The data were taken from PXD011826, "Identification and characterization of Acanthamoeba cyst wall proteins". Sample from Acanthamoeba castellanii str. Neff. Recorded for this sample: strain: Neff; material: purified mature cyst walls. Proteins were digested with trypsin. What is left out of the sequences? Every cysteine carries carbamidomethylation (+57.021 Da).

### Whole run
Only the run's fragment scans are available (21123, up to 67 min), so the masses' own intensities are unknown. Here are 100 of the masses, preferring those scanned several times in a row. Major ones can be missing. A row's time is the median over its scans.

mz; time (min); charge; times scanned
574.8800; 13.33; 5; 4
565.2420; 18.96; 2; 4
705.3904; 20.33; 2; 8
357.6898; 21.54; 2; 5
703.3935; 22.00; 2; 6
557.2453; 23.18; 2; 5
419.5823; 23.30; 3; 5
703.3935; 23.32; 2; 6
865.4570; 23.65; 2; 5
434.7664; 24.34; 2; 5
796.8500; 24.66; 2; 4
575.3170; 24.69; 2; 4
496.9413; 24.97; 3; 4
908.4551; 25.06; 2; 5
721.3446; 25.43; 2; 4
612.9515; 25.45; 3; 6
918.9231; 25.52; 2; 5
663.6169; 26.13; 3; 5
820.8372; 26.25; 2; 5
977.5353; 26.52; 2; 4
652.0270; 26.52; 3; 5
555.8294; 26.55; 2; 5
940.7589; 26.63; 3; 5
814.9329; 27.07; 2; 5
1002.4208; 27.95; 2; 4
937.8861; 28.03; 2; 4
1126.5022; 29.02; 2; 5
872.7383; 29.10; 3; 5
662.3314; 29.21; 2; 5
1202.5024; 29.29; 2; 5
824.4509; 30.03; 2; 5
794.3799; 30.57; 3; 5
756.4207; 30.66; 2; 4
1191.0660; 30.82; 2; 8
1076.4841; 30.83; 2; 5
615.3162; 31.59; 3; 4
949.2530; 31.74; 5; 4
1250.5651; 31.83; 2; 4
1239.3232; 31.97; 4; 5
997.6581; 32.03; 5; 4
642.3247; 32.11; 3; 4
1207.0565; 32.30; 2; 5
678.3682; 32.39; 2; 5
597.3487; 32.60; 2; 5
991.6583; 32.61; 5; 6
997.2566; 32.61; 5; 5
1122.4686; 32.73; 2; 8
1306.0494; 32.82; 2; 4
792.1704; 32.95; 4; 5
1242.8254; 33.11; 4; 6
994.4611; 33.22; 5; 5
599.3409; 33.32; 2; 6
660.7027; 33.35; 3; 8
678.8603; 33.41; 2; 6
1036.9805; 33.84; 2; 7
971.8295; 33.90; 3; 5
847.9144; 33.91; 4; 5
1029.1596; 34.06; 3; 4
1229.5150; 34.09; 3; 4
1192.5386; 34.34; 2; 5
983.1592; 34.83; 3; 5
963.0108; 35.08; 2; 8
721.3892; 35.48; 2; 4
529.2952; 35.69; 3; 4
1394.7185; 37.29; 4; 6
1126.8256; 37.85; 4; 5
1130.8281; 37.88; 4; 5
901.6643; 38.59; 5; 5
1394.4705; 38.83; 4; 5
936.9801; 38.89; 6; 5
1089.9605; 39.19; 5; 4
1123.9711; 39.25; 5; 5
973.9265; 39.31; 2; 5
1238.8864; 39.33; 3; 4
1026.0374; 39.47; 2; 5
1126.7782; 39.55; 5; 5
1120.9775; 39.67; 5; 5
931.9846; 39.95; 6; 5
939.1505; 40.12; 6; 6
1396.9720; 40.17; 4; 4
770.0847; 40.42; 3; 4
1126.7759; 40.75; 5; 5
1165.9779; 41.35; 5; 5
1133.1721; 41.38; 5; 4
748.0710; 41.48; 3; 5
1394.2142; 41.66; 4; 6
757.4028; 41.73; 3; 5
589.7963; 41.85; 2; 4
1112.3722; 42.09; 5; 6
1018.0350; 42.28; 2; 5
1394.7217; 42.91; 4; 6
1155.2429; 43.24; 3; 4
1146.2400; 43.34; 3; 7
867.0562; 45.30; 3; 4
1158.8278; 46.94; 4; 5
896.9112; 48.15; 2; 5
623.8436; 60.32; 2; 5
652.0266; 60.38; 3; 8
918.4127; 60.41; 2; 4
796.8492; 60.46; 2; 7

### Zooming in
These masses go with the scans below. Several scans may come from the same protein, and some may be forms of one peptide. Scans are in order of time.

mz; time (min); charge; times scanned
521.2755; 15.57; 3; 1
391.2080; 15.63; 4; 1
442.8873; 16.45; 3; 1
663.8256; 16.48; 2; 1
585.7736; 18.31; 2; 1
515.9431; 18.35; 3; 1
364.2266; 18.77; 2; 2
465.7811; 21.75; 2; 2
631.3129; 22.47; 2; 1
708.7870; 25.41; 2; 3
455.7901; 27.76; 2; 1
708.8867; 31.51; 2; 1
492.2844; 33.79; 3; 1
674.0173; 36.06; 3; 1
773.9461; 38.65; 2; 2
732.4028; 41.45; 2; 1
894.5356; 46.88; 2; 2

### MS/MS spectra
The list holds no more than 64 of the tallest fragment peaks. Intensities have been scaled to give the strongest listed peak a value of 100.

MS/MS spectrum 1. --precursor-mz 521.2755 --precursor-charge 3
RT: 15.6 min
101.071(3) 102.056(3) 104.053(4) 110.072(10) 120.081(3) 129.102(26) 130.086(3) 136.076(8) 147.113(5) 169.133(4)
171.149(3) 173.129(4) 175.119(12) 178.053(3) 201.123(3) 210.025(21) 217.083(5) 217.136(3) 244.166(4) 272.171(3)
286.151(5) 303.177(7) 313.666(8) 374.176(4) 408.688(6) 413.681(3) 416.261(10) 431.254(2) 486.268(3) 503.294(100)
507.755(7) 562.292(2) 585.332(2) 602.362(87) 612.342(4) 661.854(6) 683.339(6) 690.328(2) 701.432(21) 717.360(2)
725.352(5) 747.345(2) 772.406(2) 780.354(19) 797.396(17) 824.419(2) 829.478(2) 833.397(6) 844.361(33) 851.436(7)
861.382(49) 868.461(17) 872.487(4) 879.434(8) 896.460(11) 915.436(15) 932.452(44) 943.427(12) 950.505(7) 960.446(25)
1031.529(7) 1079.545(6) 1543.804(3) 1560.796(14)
Candidates:
  KREEM[+15.9949]GNVVSLQR - 99%
Peak labels: 175.119 (y1), 303.177 (y2), 416.261 (y3), 503.294 (y4), 602.362 (y5), 701.432 (y6), 872.487 (y8), 717.360 (y12++), 690.328 (b5), 747.345 (b6), 374.176 (b6++), 861.382 (b7), 286.151 (y2-NH3), 486.268 (y4-NH3), 585.332 (y5-NH3), 844.361 (b7-NH3), 896.460 (b8-CH4SO), 943.427 (b8-NH3), 833.397 (a7), 173.129 (int. SL-CO), 201.123 (int. SL), 101.071 (Q immonium), 102.056 (E immonium), 104.053 (M immonium)

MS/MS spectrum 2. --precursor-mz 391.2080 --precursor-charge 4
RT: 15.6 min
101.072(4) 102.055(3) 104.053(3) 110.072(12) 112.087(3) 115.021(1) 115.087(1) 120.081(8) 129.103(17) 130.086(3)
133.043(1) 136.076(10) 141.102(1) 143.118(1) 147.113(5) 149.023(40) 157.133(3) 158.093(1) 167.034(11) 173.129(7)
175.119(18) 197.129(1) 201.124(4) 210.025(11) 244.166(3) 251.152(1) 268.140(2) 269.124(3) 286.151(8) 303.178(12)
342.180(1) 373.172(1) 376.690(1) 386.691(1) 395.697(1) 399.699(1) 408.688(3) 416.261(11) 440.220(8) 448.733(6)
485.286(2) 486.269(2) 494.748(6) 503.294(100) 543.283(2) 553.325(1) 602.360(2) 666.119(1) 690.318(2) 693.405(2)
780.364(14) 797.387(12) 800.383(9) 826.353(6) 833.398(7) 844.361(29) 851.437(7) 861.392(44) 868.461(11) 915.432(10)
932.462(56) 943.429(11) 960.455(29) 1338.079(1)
The same neutral mass as scan 1, at another charge and at about the same time. Recurring here: that scan's b5, b7, y1, y2, y3, y4 and y5.
Candidates:
  KREEM[+15.9949]GNVVSLQR - 99%
Peak labels: 175.119 (y1), 303.178 (y2), 416.261 (y3), 503.294 (y4), 602.360 (y5), 543.283 (b4), 690.318 (b5), 861.392 (b7), 960.455 (b8), 158.093 (y1-NH3), 286.151 (y2-NH3), 485.286 (y4-H2O), 486.269 (y4-NH3), 797.387 (b7-CH4SO), 844.361 (b7-NH3), 943.429 (b8-NH3), 833.398 (a7), 932.462 (a8), 173.129 (int. SL-CO), 201.124 (int. SL), 101.072 (Q immonium), 102.055 (E immonium), 104.053 (M immonium), 112.087 (R-NH3 immonium)

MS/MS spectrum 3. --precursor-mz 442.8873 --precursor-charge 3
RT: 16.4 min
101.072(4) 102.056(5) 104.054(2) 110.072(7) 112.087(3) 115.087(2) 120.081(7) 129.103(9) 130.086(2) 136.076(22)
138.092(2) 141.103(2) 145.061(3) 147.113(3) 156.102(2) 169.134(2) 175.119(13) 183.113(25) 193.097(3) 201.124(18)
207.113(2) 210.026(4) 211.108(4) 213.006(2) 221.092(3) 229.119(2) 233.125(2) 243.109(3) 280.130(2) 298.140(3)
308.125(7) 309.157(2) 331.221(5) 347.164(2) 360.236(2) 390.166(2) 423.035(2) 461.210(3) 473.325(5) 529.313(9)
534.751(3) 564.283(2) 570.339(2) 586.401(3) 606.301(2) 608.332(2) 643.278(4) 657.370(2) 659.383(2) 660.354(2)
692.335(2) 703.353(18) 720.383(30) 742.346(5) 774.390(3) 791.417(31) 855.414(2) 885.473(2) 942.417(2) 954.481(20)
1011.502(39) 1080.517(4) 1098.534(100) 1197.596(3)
Candidates:
  EVSGYAPYERR - 99%
Peak labels: 175.119 (y1), 331.221 (y2), 720.383 (y5), 791.417 (y6), 954.481 (y7), 1011.502 (y8), 1098.534 (y9), 1197.596 (y10), 229.119 (b2), 606.301 (y4-NH3), 703.353 (y5-NH3), 774.390 (y6-NH3), 1080.517 (y9-H2O), 211.108 (b2-H2O), 298.140 (b3-H2O), 102.056 (a1), 201.124 (a2), 145.061 (int. SG), 193.097 (int. GY-CO), 221.092 (int. GY), 308.125 (int. SGY), 390.166 (int. PYE), 112.087 (R-NH3 immonium), 136.076 (Y immonium)

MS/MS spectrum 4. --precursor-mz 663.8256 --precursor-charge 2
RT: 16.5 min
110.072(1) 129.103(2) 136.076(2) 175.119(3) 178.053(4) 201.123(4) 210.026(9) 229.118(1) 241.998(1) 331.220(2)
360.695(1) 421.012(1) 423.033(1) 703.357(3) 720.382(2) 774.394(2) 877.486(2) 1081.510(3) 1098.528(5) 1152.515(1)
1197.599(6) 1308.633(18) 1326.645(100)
The same neutral mass as scan 3, in a different charge state and at about the same time. The peaks in common include that scan's b2, y1, y2, y5, y9 and y10.
Candidates:
  EVSGYAPYERR - 99%
Peak labels: 175.119 (y1), 331.220 (y2), 720.382 (y5), 360.695 (y5++), 1098.528 (y9), 1197.599 (y10), 229.118 (b2), 1152.515 (b10), 703.357 (y5-NH3), 774.394 (y6-NH3), 1081.510 (y9-NH3), 201.123 (a2), 1326.645 (p), 136.076 (Y immonium)

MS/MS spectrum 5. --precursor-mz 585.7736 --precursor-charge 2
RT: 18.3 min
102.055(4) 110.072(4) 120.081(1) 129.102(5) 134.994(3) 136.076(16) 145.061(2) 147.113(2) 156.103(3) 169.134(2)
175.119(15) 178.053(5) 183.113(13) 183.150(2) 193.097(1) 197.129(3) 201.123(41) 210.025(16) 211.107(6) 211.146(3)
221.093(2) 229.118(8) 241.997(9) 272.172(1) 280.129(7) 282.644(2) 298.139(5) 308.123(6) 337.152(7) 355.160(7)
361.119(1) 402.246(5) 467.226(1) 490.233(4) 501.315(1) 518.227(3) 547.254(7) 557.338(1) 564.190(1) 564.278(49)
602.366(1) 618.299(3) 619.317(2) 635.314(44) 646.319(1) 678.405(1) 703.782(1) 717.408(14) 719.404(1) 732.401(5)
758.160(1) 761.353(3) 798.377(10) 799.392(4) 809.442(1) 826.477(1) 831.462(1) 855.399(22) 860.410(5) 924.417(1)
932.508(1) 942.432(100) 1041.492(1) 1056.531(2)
Against scan 4, this peptide measures about 156.10 Da lighter. Recurring here: that scan's b2 and y1. Moved by the same mass: scan 4's y5 to 564.278 (y4 here), y9 to 942.432 (y8 here), y10 to 1041.492 (y9 here).
Candidates:
  EVSGYAPYER - 99%
Peak labels: 175.119 (y1), 467.226 (y3), 564.278 (y4), 635.314 (y5), 798.377 (y6), 855.399 (y7), 942.432 (y8), 1041.492 (y9), 229.118 (b2), 547.254 (y4-NH3), 924.417 (y8-H2O), 211.107 (b2-H2O), 298.139 (b3-H2O), 355.160 (b4-H2O), 518.227 (b5-H2O), 102.055 (a1), 201.123 (a2), 145.061 (int. SG), 193.097 (int. GY-CO), 221.093 (int. GY), 308.123 (int. SGY), 136.076 (Y immonium)

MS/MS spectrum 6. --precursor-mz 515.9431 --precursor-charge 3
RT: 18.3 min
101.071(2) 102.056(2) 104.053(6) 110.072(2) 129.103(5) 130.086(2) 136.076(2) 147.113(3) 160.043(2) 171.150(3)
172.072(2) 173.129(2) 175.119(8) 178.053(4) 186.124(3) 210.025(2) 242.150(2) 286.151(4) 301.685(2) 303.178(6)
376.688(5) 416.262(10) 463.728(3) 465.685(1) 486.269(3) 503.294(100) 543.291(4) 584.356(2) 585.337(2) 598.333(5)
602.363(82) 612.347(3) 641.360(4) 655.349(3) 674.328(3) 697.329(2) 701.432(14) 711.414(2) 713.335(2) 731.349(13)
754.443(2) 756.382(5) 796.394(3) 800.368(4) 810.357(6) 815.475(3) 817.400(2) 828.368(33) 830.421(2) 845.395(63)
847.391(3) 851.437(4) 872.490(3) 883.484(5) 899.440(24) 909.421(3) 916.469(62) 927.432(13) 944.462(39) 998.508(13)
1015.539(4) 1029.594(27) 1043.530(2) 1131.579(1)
Against scan 2, the neutral mass is about 16.00 Da lighter. Recurring here: that scan's b4, y1, y2, y3, y4 and y5. Shifted by that mass: scan 2's b5 to 674.328, b7 to 845.395, b8 to 944.462.
Candidates:
  KREEMGNVVSLQR - 99%
Peak labels: 175.119 (y1), 303.178 (y2), 416.262 (y3), 503.294 (y4), 602.363 (y5), 301.685 (y5++), 701.432 (y6), 815.475 (y7), 872.490 (y8), 543.291 (b4), 674.328 (b5), 731.349 (b6), 845.395 (b7), 944.462 (b8), 1043.530 (b9), 286.151 (y2-NH3), 486.269 (y4-NH3), 584.356 (y5-H2O), 585.337 (y5-NH3), 713.335 (b6-H2O), 828.368 (b7-NH3), 927.432 (b8-NH3), 463.728 (b8-H2O++), 817.400 (a7), 916.469 (a8), 1015.539 (a9), 172.072 (int. GN), 242.150 (int. LQ), 101.071 (Q immonium), 102.056 (E immonium), 104.053 (M immonium)

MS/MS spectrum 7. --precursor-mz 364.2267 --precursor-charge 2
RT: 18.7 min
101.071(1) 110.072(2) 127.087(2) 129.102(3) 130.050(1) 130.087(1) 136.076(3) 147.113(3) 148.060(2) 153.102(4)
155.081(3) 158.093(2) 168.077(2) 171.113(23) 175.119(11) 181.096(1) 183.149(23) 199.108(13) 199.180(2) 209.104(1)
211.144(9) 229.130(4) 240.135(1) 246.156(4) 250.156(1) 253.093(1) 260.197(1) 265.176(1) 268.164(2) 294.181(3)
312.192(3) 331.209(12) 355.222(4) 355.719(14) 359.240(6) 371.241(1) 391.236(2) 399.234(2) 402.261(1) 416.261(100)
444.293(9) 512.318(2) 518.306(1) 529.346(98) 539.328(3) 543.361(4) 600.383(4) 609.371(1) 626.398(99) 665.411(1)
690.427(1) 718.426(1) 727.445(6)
Candidates:
  TPLGIAR - 99%
Peak labels: 175.119 (y1), 246.156 (y2), 359.240 (y3), 416.261 (y4), 529.346 (y5), 265.176 (y5++), 626.398 (y6), 199.108 (b2), 312.192 (b3), 158.093 (y1-NH3), 229.130 (y2-NH3), 399.234 (y4-NH3), 512.318 (y5-NH3), 609.371 (y6-NH3), 181.096 (b2-H2O), 294.181 (b3-H2O), 171.113 (a2), 355.222 (p-H2O++), 727.445 (p), 183.149 (int. PL-CO), 211.144 (int. PL), 268.164 (int. PLG)

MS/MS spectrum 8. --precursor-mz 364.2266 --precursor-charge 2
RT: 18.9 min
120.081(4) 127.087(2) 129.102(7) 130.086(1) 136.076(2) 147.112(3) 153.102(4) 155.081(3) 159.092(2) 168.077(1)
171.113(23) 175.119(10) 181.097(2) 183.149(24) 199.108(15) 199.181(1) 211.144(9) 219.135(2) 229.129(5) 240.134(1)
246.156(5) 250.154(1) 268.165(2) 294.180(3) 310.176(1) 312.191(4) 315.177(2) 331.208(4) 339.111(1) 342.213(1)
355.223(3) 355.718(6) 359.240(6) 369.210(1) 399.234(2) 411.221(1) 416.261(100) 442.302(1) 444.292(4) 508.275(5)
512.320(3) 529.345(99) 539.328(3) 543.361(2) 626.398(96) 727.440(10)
Same precursor as scan 7 and at about the same time. Recurring here: that scan's b2, b3, y1, y2, y3, y4, y5 and y6.
Candidates:
  TPLGIAR - 99%
Peak labels: 175.119 (y1), 246.156 (y2), 359.240 (y3), 416.261 (y4), 529.345 (y5), 626.398 (y6), 199.108 (b2), 312.191 (b3), 369.210 (b4), 229.129 (y2-NH3), 342.213 (y3-NH3), 399.234 (y4-NH3), 512.320 (y5-NH3), 181.097 (b2-H2O), 294.180 (b3-H2O), 171.113 (a2), 355.223 (p-H2O++), 727.440 (p), 183.149 (int. PL-CO), 211.144 (int. PL), 268.165 (int. PLG)

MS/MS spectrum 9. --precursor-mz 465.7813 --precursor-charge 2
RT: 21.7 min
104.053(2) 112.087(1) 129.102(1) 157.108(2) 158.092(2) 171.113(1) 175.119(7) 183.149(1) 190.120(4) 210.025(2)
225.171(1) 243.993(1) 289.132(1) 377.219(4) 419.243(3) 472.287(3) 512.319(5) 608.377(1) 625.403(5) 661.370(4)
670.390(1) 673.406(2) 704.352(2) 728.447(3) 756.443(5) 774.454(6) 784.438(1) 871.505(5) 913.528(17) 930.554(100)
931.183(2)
Candidates:
  RIIELMR - 99%
Peak labels: 175.119 (y1), 419.243 (y3), 661.370 (y5), 774.454 (y6), 512.319 (b4), 625.403 (b5), 756.443 (b6), 157.108 (y1-H2O), 158.092 (y1-NH3), 289.132 (y2-NH3), 608.377 (b5-NH3), 728.447 (a6), 930.554 (p), 104.053 (M immonium), 112.087 (R-NH3 immonium)

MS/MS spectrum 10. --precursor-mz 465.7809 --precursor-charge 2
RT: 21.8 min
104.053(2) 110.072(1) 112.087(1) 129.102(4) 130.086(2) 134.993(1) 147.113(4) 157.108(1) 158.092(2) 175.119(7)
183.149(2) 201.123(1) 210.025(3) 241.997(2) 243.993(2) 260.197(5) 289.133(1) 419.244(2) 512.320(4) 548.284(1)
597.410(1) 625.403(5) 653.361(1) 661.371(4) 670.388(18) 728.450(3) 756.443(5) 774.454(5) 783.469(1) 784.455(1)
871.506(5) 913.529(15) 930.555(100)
The same precursor as scan 9 and at about the same time. Shared peaks include scan 9's b4, b5, b6, y1, y3, y5 and y6.
Candidates:
  RIIELMR - 99%
Peak labels: 175.119 (y1), 419.244 (y3), 548.284 (y4), 661.371 (y5), 774.454 (y6), 512.320 (b4), 625.403 (b5), 756.443 (b6), 157.108 (y1-H2O), 158.092 (y1-NH3), 289.133 (y2-NH3), 597.410 (a5), 728.450 (a6), 930.555 (p), 104.053 (M immonium), 112.087 (R-NH3 immonium)

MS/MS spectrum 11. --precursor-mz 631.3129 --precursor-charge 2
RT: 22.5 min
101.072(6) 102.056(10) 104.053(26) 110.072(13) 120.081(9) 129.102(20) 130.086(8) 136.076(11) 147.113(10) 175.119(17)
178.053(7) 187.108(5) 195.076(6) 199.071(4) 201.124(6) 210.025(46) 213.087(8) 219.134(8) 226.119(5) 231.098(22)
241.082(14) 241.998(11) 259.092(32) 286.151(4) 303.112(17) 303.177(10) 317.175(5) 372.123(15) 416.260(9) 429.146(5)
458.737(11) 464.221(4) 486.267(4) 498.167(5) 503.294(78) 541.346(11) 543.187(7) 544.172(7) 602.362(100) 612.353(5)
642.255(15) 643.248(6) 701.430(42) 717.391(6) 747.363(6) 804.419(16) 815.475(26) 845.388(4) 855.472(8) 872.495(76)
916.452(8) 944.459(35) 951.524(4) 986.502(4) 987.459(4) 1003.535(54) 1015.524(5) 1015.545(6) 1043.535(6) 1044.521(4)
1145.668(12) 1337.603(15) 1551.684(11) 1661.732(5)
Relative to scan 6, this peptide measures about 284.20 Da lighter. Shared peaks include scan 6's y1, y2, y3, y4, y5, y6, y7 and y8. Moved by the same mass: scan 6's b4 to 259.092 (b2 here).
Candidates:
  EEMGNVVSLQR - 99%
Peak labels: 175.119 (y1), 303.177 (y2), 416.260 (y3), 503.294 (y4), 602.362 (y5), 701.430 (y6), 815.475 (y7), 872.495 (y8), 1003.535 (y9), 259.092 (b2), 286.151 (y2-NH3), 486.267 (y4-NH3), 855.472 (y8-NH3), 986.502 (y9-NH3), 241.082 (b2-H2O), 372.123 (b3-H2O), 429.146 (b4-H2O), 543.187 (b5-H2O), 544.172 (b5-NH3), 642.255 (b6-H2O), 102.056 (a1), 231.098 (a2), 187.108 (int. VS), 201.124 (int. SL), 303.112 (int. MGN), 101.072 (Q immonium), 104.053 (M immonium)

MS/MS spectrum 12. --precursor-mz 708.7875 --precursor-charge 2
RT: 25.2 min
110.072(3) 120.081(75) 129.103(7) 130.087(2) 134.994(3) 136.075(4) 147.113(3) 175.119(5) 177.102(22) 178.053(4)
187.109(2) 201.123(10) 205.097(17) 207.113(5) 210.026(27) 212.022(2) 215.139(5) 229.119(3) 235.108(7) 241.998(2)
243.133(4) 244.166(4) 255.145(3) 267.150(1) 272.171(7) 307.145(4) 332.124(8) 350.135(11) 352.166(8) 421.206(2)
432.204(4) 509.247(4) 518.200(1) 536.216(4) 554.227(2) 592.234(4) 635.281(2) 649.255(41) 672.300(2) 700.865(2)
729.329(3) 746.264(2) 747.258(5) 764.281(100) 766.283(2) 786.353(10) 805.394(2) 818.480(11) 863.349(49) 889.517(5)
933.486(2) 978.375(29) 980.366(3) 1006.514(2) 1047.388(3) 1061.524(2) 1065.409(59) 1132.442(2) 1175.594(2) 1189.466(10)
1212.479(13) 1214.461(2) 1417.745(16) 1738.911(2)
Candidates: unknown

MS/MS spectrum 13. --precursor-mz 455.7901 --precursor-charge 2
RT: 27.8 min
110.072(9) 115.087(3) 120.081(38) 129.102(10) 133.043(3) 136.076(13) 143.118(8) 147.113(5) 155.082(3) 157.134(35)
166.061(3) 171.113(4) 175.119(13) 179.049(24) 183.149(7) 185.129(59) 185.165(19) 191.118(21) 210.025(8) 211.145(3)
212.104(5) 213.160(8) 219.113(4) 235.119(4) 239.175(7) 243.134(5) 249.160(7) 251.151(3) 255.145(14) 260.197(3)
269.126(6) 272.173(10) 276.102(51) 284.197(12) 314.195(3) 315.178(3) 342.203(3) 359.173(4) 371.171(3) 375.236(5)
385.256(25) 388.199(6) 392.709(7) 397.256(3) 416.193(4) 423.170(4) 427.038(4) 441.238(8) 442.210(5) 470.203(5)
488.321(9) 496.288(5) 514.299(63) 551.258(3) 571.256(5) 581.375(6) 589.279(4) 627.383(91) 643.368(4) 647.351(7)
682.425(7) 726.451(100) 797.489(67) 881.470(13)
Candidates:
  IAVIELPR - 99%
Peak labels: 175.119 (y1), 272.173 (y2), 385.256 (y3), 514.299 (y4), 627.383 (y5), 314.195 (y5++), 726.451 (y6), 797.489 (y7), 185.129 (b2), 284.197 (b3), 255.145 (y2-NH3), 496.288 (y4-H2O), 157.134 (a2), 143.118 (int. AV-CO), 171.113 (int. AV), 183.149 (int. LP-CO), 185.165 (int. VI-CO), 211.145 (int. LP), 213.160 (int. VI), 243.134 (int. IE), 342.203 (int. VIE)

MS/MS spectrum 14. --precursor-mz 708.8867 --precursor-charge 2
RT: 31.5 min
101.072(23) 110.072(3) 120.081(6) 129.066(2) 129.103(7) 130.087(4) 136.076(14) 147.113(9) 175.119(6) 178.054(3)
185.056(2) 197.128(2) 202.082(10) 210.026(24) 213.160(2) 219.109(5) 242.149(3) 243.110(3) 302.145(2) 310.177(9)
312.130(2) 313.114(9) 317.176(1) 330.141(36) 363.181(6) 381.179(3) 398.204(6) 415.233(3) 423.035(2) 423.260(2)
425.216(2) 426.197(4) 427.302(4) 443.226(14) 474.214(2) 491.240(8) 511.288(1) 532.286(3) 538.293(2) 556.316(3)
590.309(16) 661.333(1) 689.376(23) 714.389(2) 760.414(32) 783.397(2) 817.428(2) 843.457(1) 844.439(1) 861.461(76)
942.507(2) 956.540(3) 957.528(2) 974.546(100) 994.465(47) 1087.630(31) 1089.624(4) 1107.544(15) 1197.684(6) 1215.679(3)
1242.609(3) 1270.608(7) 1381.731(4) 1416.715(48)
Candidates:
  SNQILTAVVQGMR - 99%
Peak labels: 175.119 (y1), 363.181 (y3), 491.240 (y4), 590.309 (y5), 689.376 (y6), 760.414 (y7), 861.461 (y8), 974.546 (y9), 1087.630 (y10), 1215.679 (y11), 202.082 (b2), 330.141 (b3), 443.226 (b4), 474.214 (y4-NH3), 843.457 (y8-H2O), 844.439 (y8-NH3), 956.540 (y9-H2O), 957.528 (y9-NH3), 1197.684 (y11-H2O), 185.056 (b2-NH3), 312.130 (b3-H2O), 313.114 (b3-NH3), 425.216 (b4-H2O), 426.197 (b4-NH3), 302.145 (a3), 415.233 (a4), 242.149 (int. QI), 243.110 (int. NQ), 101.072 (Q immonium)

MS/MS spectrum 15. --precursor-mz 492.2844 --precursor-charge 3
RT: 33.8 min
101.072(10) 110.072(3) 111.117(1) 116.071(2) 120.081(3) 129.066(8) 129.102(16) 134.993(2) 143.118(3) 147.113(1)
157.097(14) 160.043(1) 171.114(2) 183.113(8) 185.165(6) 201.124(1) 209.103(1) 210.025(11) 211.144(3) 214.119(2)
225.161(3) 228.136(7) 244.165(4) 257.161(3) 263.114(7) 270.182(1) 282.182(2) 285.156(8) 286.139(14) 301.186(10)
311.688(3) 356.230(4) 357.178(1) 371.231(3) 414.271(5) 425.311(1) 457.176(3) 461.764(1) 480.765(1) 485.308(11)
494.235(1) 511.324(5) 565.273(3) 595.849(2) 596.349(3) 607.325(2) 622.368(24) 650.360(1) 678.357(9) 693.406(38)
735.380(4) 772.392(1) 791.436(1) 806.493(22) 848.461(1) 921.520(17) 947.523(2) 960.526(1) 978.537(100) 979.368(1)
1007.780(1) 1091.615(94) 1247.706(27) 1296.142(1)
Candidates:
  GAVGVLGDLAHALGPK - 99%
Peak labels: 147.113 (y1), 244.165 (y2), 301.186 (y3), 414.271 (y4), 485.308 (y5), 622.368 (y6), 311.688 (y6++), 693.406 (y7), 806.493 (y8), 921.520 (y9), 978.537 (y10), 1091.615 (y11), 595.849 (y12++), 1247.706 (y13), 129.066 (b2), 228.136 (b3), 285.156 (b4), 129.102 (y1-H2O), 960.526 (y10-H2O), 480.765 (y10-H2O++), 101.072 (a2), 257.161 (a4), 143.118 (int. AV-CO), 157.097 (int. VG), 171.114 (int. AV), 209.103 (int. AH), 270.182 (int. GVL), 286.139 (int. LGD), 357.178 (int. GDLA), 110.072 (H immonium)

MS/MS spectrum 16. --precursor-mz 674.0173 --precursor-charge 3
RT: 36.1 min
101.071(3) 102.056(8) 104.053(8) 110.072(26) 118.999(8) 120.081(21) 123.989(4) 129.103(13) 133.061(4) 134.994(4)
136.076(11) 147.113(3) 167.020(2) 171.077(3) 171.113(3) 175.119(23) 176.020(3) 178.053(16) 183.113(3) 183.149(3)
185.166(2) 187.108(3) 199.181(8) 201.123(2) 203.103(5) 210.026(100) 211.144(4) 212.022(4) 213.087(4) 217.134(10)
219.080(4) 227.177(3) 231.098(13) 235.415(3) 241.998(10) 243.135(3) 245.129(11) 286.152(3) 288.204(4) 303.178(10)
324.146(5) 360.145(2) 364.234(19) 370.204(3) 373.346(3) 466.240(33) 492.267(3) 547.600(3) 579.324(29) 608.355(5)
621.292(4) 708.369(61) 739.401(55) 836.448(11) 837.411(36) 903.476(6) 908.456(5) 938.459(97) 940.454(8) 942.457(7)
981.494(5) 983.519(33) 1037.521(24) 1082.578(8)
Candidates:
  LLHPFMPFVTEELYQR - 99%
Peak labels: 175.119 (y1), 303.178 (y2), 466.240 (y3), 579.324 (y4), 708.369 (y5), 837.411 (y6), 938.459 (y7), 1037.521 (y8), 227.177 (b2), 364.234 (b3), 608.355 (b5), 739.401 (b6), 370.204 (b6++), 836.448 (b7), 983.519 (b8), 492.267 (b8++), 1082.578 (b9), 286.152 (y2-NH3), 199.181 (a2), 183.113 (int. VT-H2O), 201.123 (int. VT), 203.103 (int. TE-CO), 213.087 (int. TE-H2O), 217.134 (int. PF-CO), 231.098 (int. TE), 243.135 (int. EL), 245.129 (int. PF), 101.071 (Q immonium), 102.056 (E immonium), 104.053 (M immonium), 110.072 (H immonium), 120.081 (F immonium), 136.076 (Y immonium)

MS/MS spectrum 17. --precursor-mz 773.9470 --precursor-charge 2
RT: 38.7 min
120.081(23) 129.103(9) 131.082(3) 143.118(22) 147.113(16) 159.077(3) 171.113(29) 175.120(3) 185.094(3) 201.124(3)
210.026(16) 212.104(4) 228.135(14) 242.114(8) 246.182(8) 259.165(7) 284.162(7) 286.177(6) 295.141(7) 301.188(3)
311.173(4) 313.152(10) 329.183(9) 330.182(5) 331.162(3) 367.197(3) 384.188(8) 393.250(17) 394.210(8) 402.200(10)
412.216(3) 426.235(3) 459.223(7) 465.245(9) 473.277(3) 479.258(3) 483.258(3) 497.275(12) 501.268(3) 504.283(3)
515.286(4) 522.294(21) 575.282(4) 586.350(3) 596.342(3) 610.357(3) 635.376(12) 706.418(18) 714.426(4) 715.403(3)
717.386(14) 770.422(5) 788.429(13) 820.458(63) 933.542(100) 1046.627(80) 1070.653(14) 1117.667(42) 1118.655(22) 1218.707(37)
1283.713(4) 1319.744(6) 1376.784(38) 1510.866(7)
Candidates:
  VAGTTALLNALEFVK - 99%
Peak labels: 147.113 (y1), 246.182 (y2), 393.250 (y3), 522.294 (y4), 635.376 (y5), 706.418 (y6), 820.458 (y7), 933.542 (y8), 1046.627 (y9), 1117.667 (y10), 1218.707 (y11), 1376.784 (y13), 171.113 (b2), 228.135 (b3), 329.183 (b4), 501.268 (b6), 129.103 (y1-H2O), 504.283 (y4-H2O), 715.403 (y14-H2O++), 311.173 (b4-H2O), 412.216 (b5-H2O), 483.258 (b6-H2O), 596.342 (b7-H2O), 1283.713 (b13-H2O), 143.118 (a2), 301.188 (a4), 473.277 (a6), 131.082 (int. GT-CO), 159.077 (int. GT), 286.177 (int. TAL), 331.162 (int. AGTT), 120.081 (F immonium)

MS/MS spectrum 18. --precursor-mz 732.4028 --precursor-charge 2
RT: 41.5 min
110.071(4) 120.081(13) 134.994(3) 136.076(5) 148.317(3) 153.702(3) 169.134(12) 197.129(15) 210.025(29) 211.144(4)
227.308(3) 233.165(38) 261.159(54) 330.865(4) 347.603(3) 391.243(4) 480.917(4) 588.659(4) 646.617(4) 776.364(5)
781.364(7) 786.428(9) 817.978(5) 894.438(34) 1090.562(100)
Candidates:
  FLIPVLMECLTK - 90%
Peak labels: 781.364 (y6), 894.438 (y7), 1090.562 (y9), 261.159 (b2), 233.165 (a2), 169.134 (int. PV-CO), 197.129 (int. PV), 211.144 (int. IP), 120.081 (F immonium)

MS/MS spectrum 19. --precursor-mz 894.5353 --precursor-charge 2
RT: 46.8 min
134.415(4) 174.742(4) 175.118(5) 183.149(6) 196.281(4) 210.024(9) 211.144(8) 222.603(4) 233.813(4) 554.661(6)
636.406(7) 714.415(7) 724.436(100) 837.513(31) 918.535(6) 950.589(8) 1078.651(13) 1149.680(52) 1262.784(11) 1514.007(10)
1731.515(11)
Candidates:
  DSLPLIAQLLPPLLER - 90%
Peak labels: 175.118 (y1), 724.436 (y6), 837.513 (y7), 950.589 (y8), 1078.651 (y9), 1149.680 (y10), 1262.784 (y11), 183.149 (int. LP-CO), 211.144 (int. LP), 636.406 (int. PLIAQL)

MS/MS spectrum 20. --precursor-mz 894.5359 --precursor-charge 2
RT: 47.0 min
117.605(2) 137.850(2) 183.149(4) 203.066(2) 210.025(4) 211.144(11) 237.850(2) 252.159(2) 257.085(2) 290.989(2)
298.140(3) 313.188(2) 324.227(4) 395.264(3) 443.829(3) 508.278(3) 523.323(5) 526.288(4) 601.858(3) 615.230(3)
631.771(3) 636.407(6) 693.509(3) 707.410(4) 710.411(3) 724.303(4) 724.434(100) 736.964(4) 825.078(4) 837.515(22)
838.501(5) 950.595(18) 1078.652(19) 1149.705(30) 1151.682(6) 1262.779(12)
Same precursor as scan 19 and at about the same time. The peaks in common include that scan's y6, y7, y8, y9, y10 and y11.
Candidates:
  DSLPLIAQLLPPLLER - 99%
Peak labels: 724.434 (y6), 837.515 (y7), 950.595 (y8), 1078.652 (y9), 1149.705 (y10), 1262.779 (y11), 736.964 (y13++), 203.066 (b2), 526.288 (b5), 710.411 (b7), 707.410 (y6-NH3), 298.140 (b3-H2O), 508.278 (b5-H2O), 183.149 (int. LP-CO), 211.144 (int. LP), 313.188 (int. IAQ), 324.227 (int. LPL), 395.264 (int. PLIA), 523.323 (int. PLIAQ), 636.407 (int. PLIAQL)

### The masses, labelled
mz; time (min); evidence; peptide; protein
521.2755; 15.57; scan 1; KREEM[+15.9949]GNVVSLQR; 60S ribosomal protein L36 (L8GUM9)
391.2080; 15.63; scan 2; KREEM[+15.9949]GNVVSLQR; 60S ribosomal protein L36 (L8GUM9)
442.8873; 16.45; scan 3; EVSGYAPYERR; 60S ribosomal protein L36 (L8GUM9)
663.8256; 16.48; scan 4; EVSGYAPYERR; 60S ribosomal protein L36 (L8GUM9)
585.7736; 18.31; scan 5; EVSGYAPYER; 60S ribosomal protein L36 (L8GUM9)
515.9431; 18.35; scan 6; KREEMGNVVSLQR; 60S ribosomal protein L36 (L8GUM9)
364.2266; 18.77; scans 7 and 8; TPLGIAR; 60S ribosomal protein L36 (L8GUM9)
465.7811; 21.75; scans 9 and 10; RIIELMR; 60S ribosomal protein L36 (L8GUM9)
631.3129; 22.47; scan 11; EEMGNVVSLQR; 60S ribosomal protein L36 (L8GUM9)
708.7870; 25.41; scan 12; unknown; -
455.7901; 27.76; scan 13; IAVIELPR; Importin beta subunit (L8GST2)
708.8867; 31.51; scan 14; SNQILTAVVQGMR; Importin beta subunit (L8GST2)
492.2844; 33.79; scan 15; GAVGVLGDLAHALGPK; Importin beta subunit (L8GST2)
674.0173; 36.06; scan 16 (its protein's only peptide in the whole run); LLHPFMPFVTEELYQR; Valine--tRNA ligase, mitochondrial (L8HGI8) (rests on one peptide)
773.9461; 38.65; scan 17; VAGTTALLNALEFVK; Importin beta subunit (L8GST2)
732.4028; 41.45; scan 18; FLIPVLMECLTK; Importin beta subunit (L8GST2)
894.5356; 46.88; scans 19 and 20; DSLPLIAQLLPPLLER; Importin beta subunit (L8GST2)

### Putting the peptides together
- Scans 1, 2, 3, 4, 5, 6, 7, 8, 9, 10 and 11: 6 peptides of 60S ribosomal protein L36 (ACA1_088670, L8GUM9). These scans cover residues 45-51, 87-103 and 127-139 of its 153 residues.
- Scans 13, 14, 15, 17, 18, 19 and 20: 6 peptides of Importin beta subunit (ACA1_224340, L8GST2). These scans cover residues 117-124, 169-181, 191-205, 319-330, 531-546 and 797-812 of its 851 residues.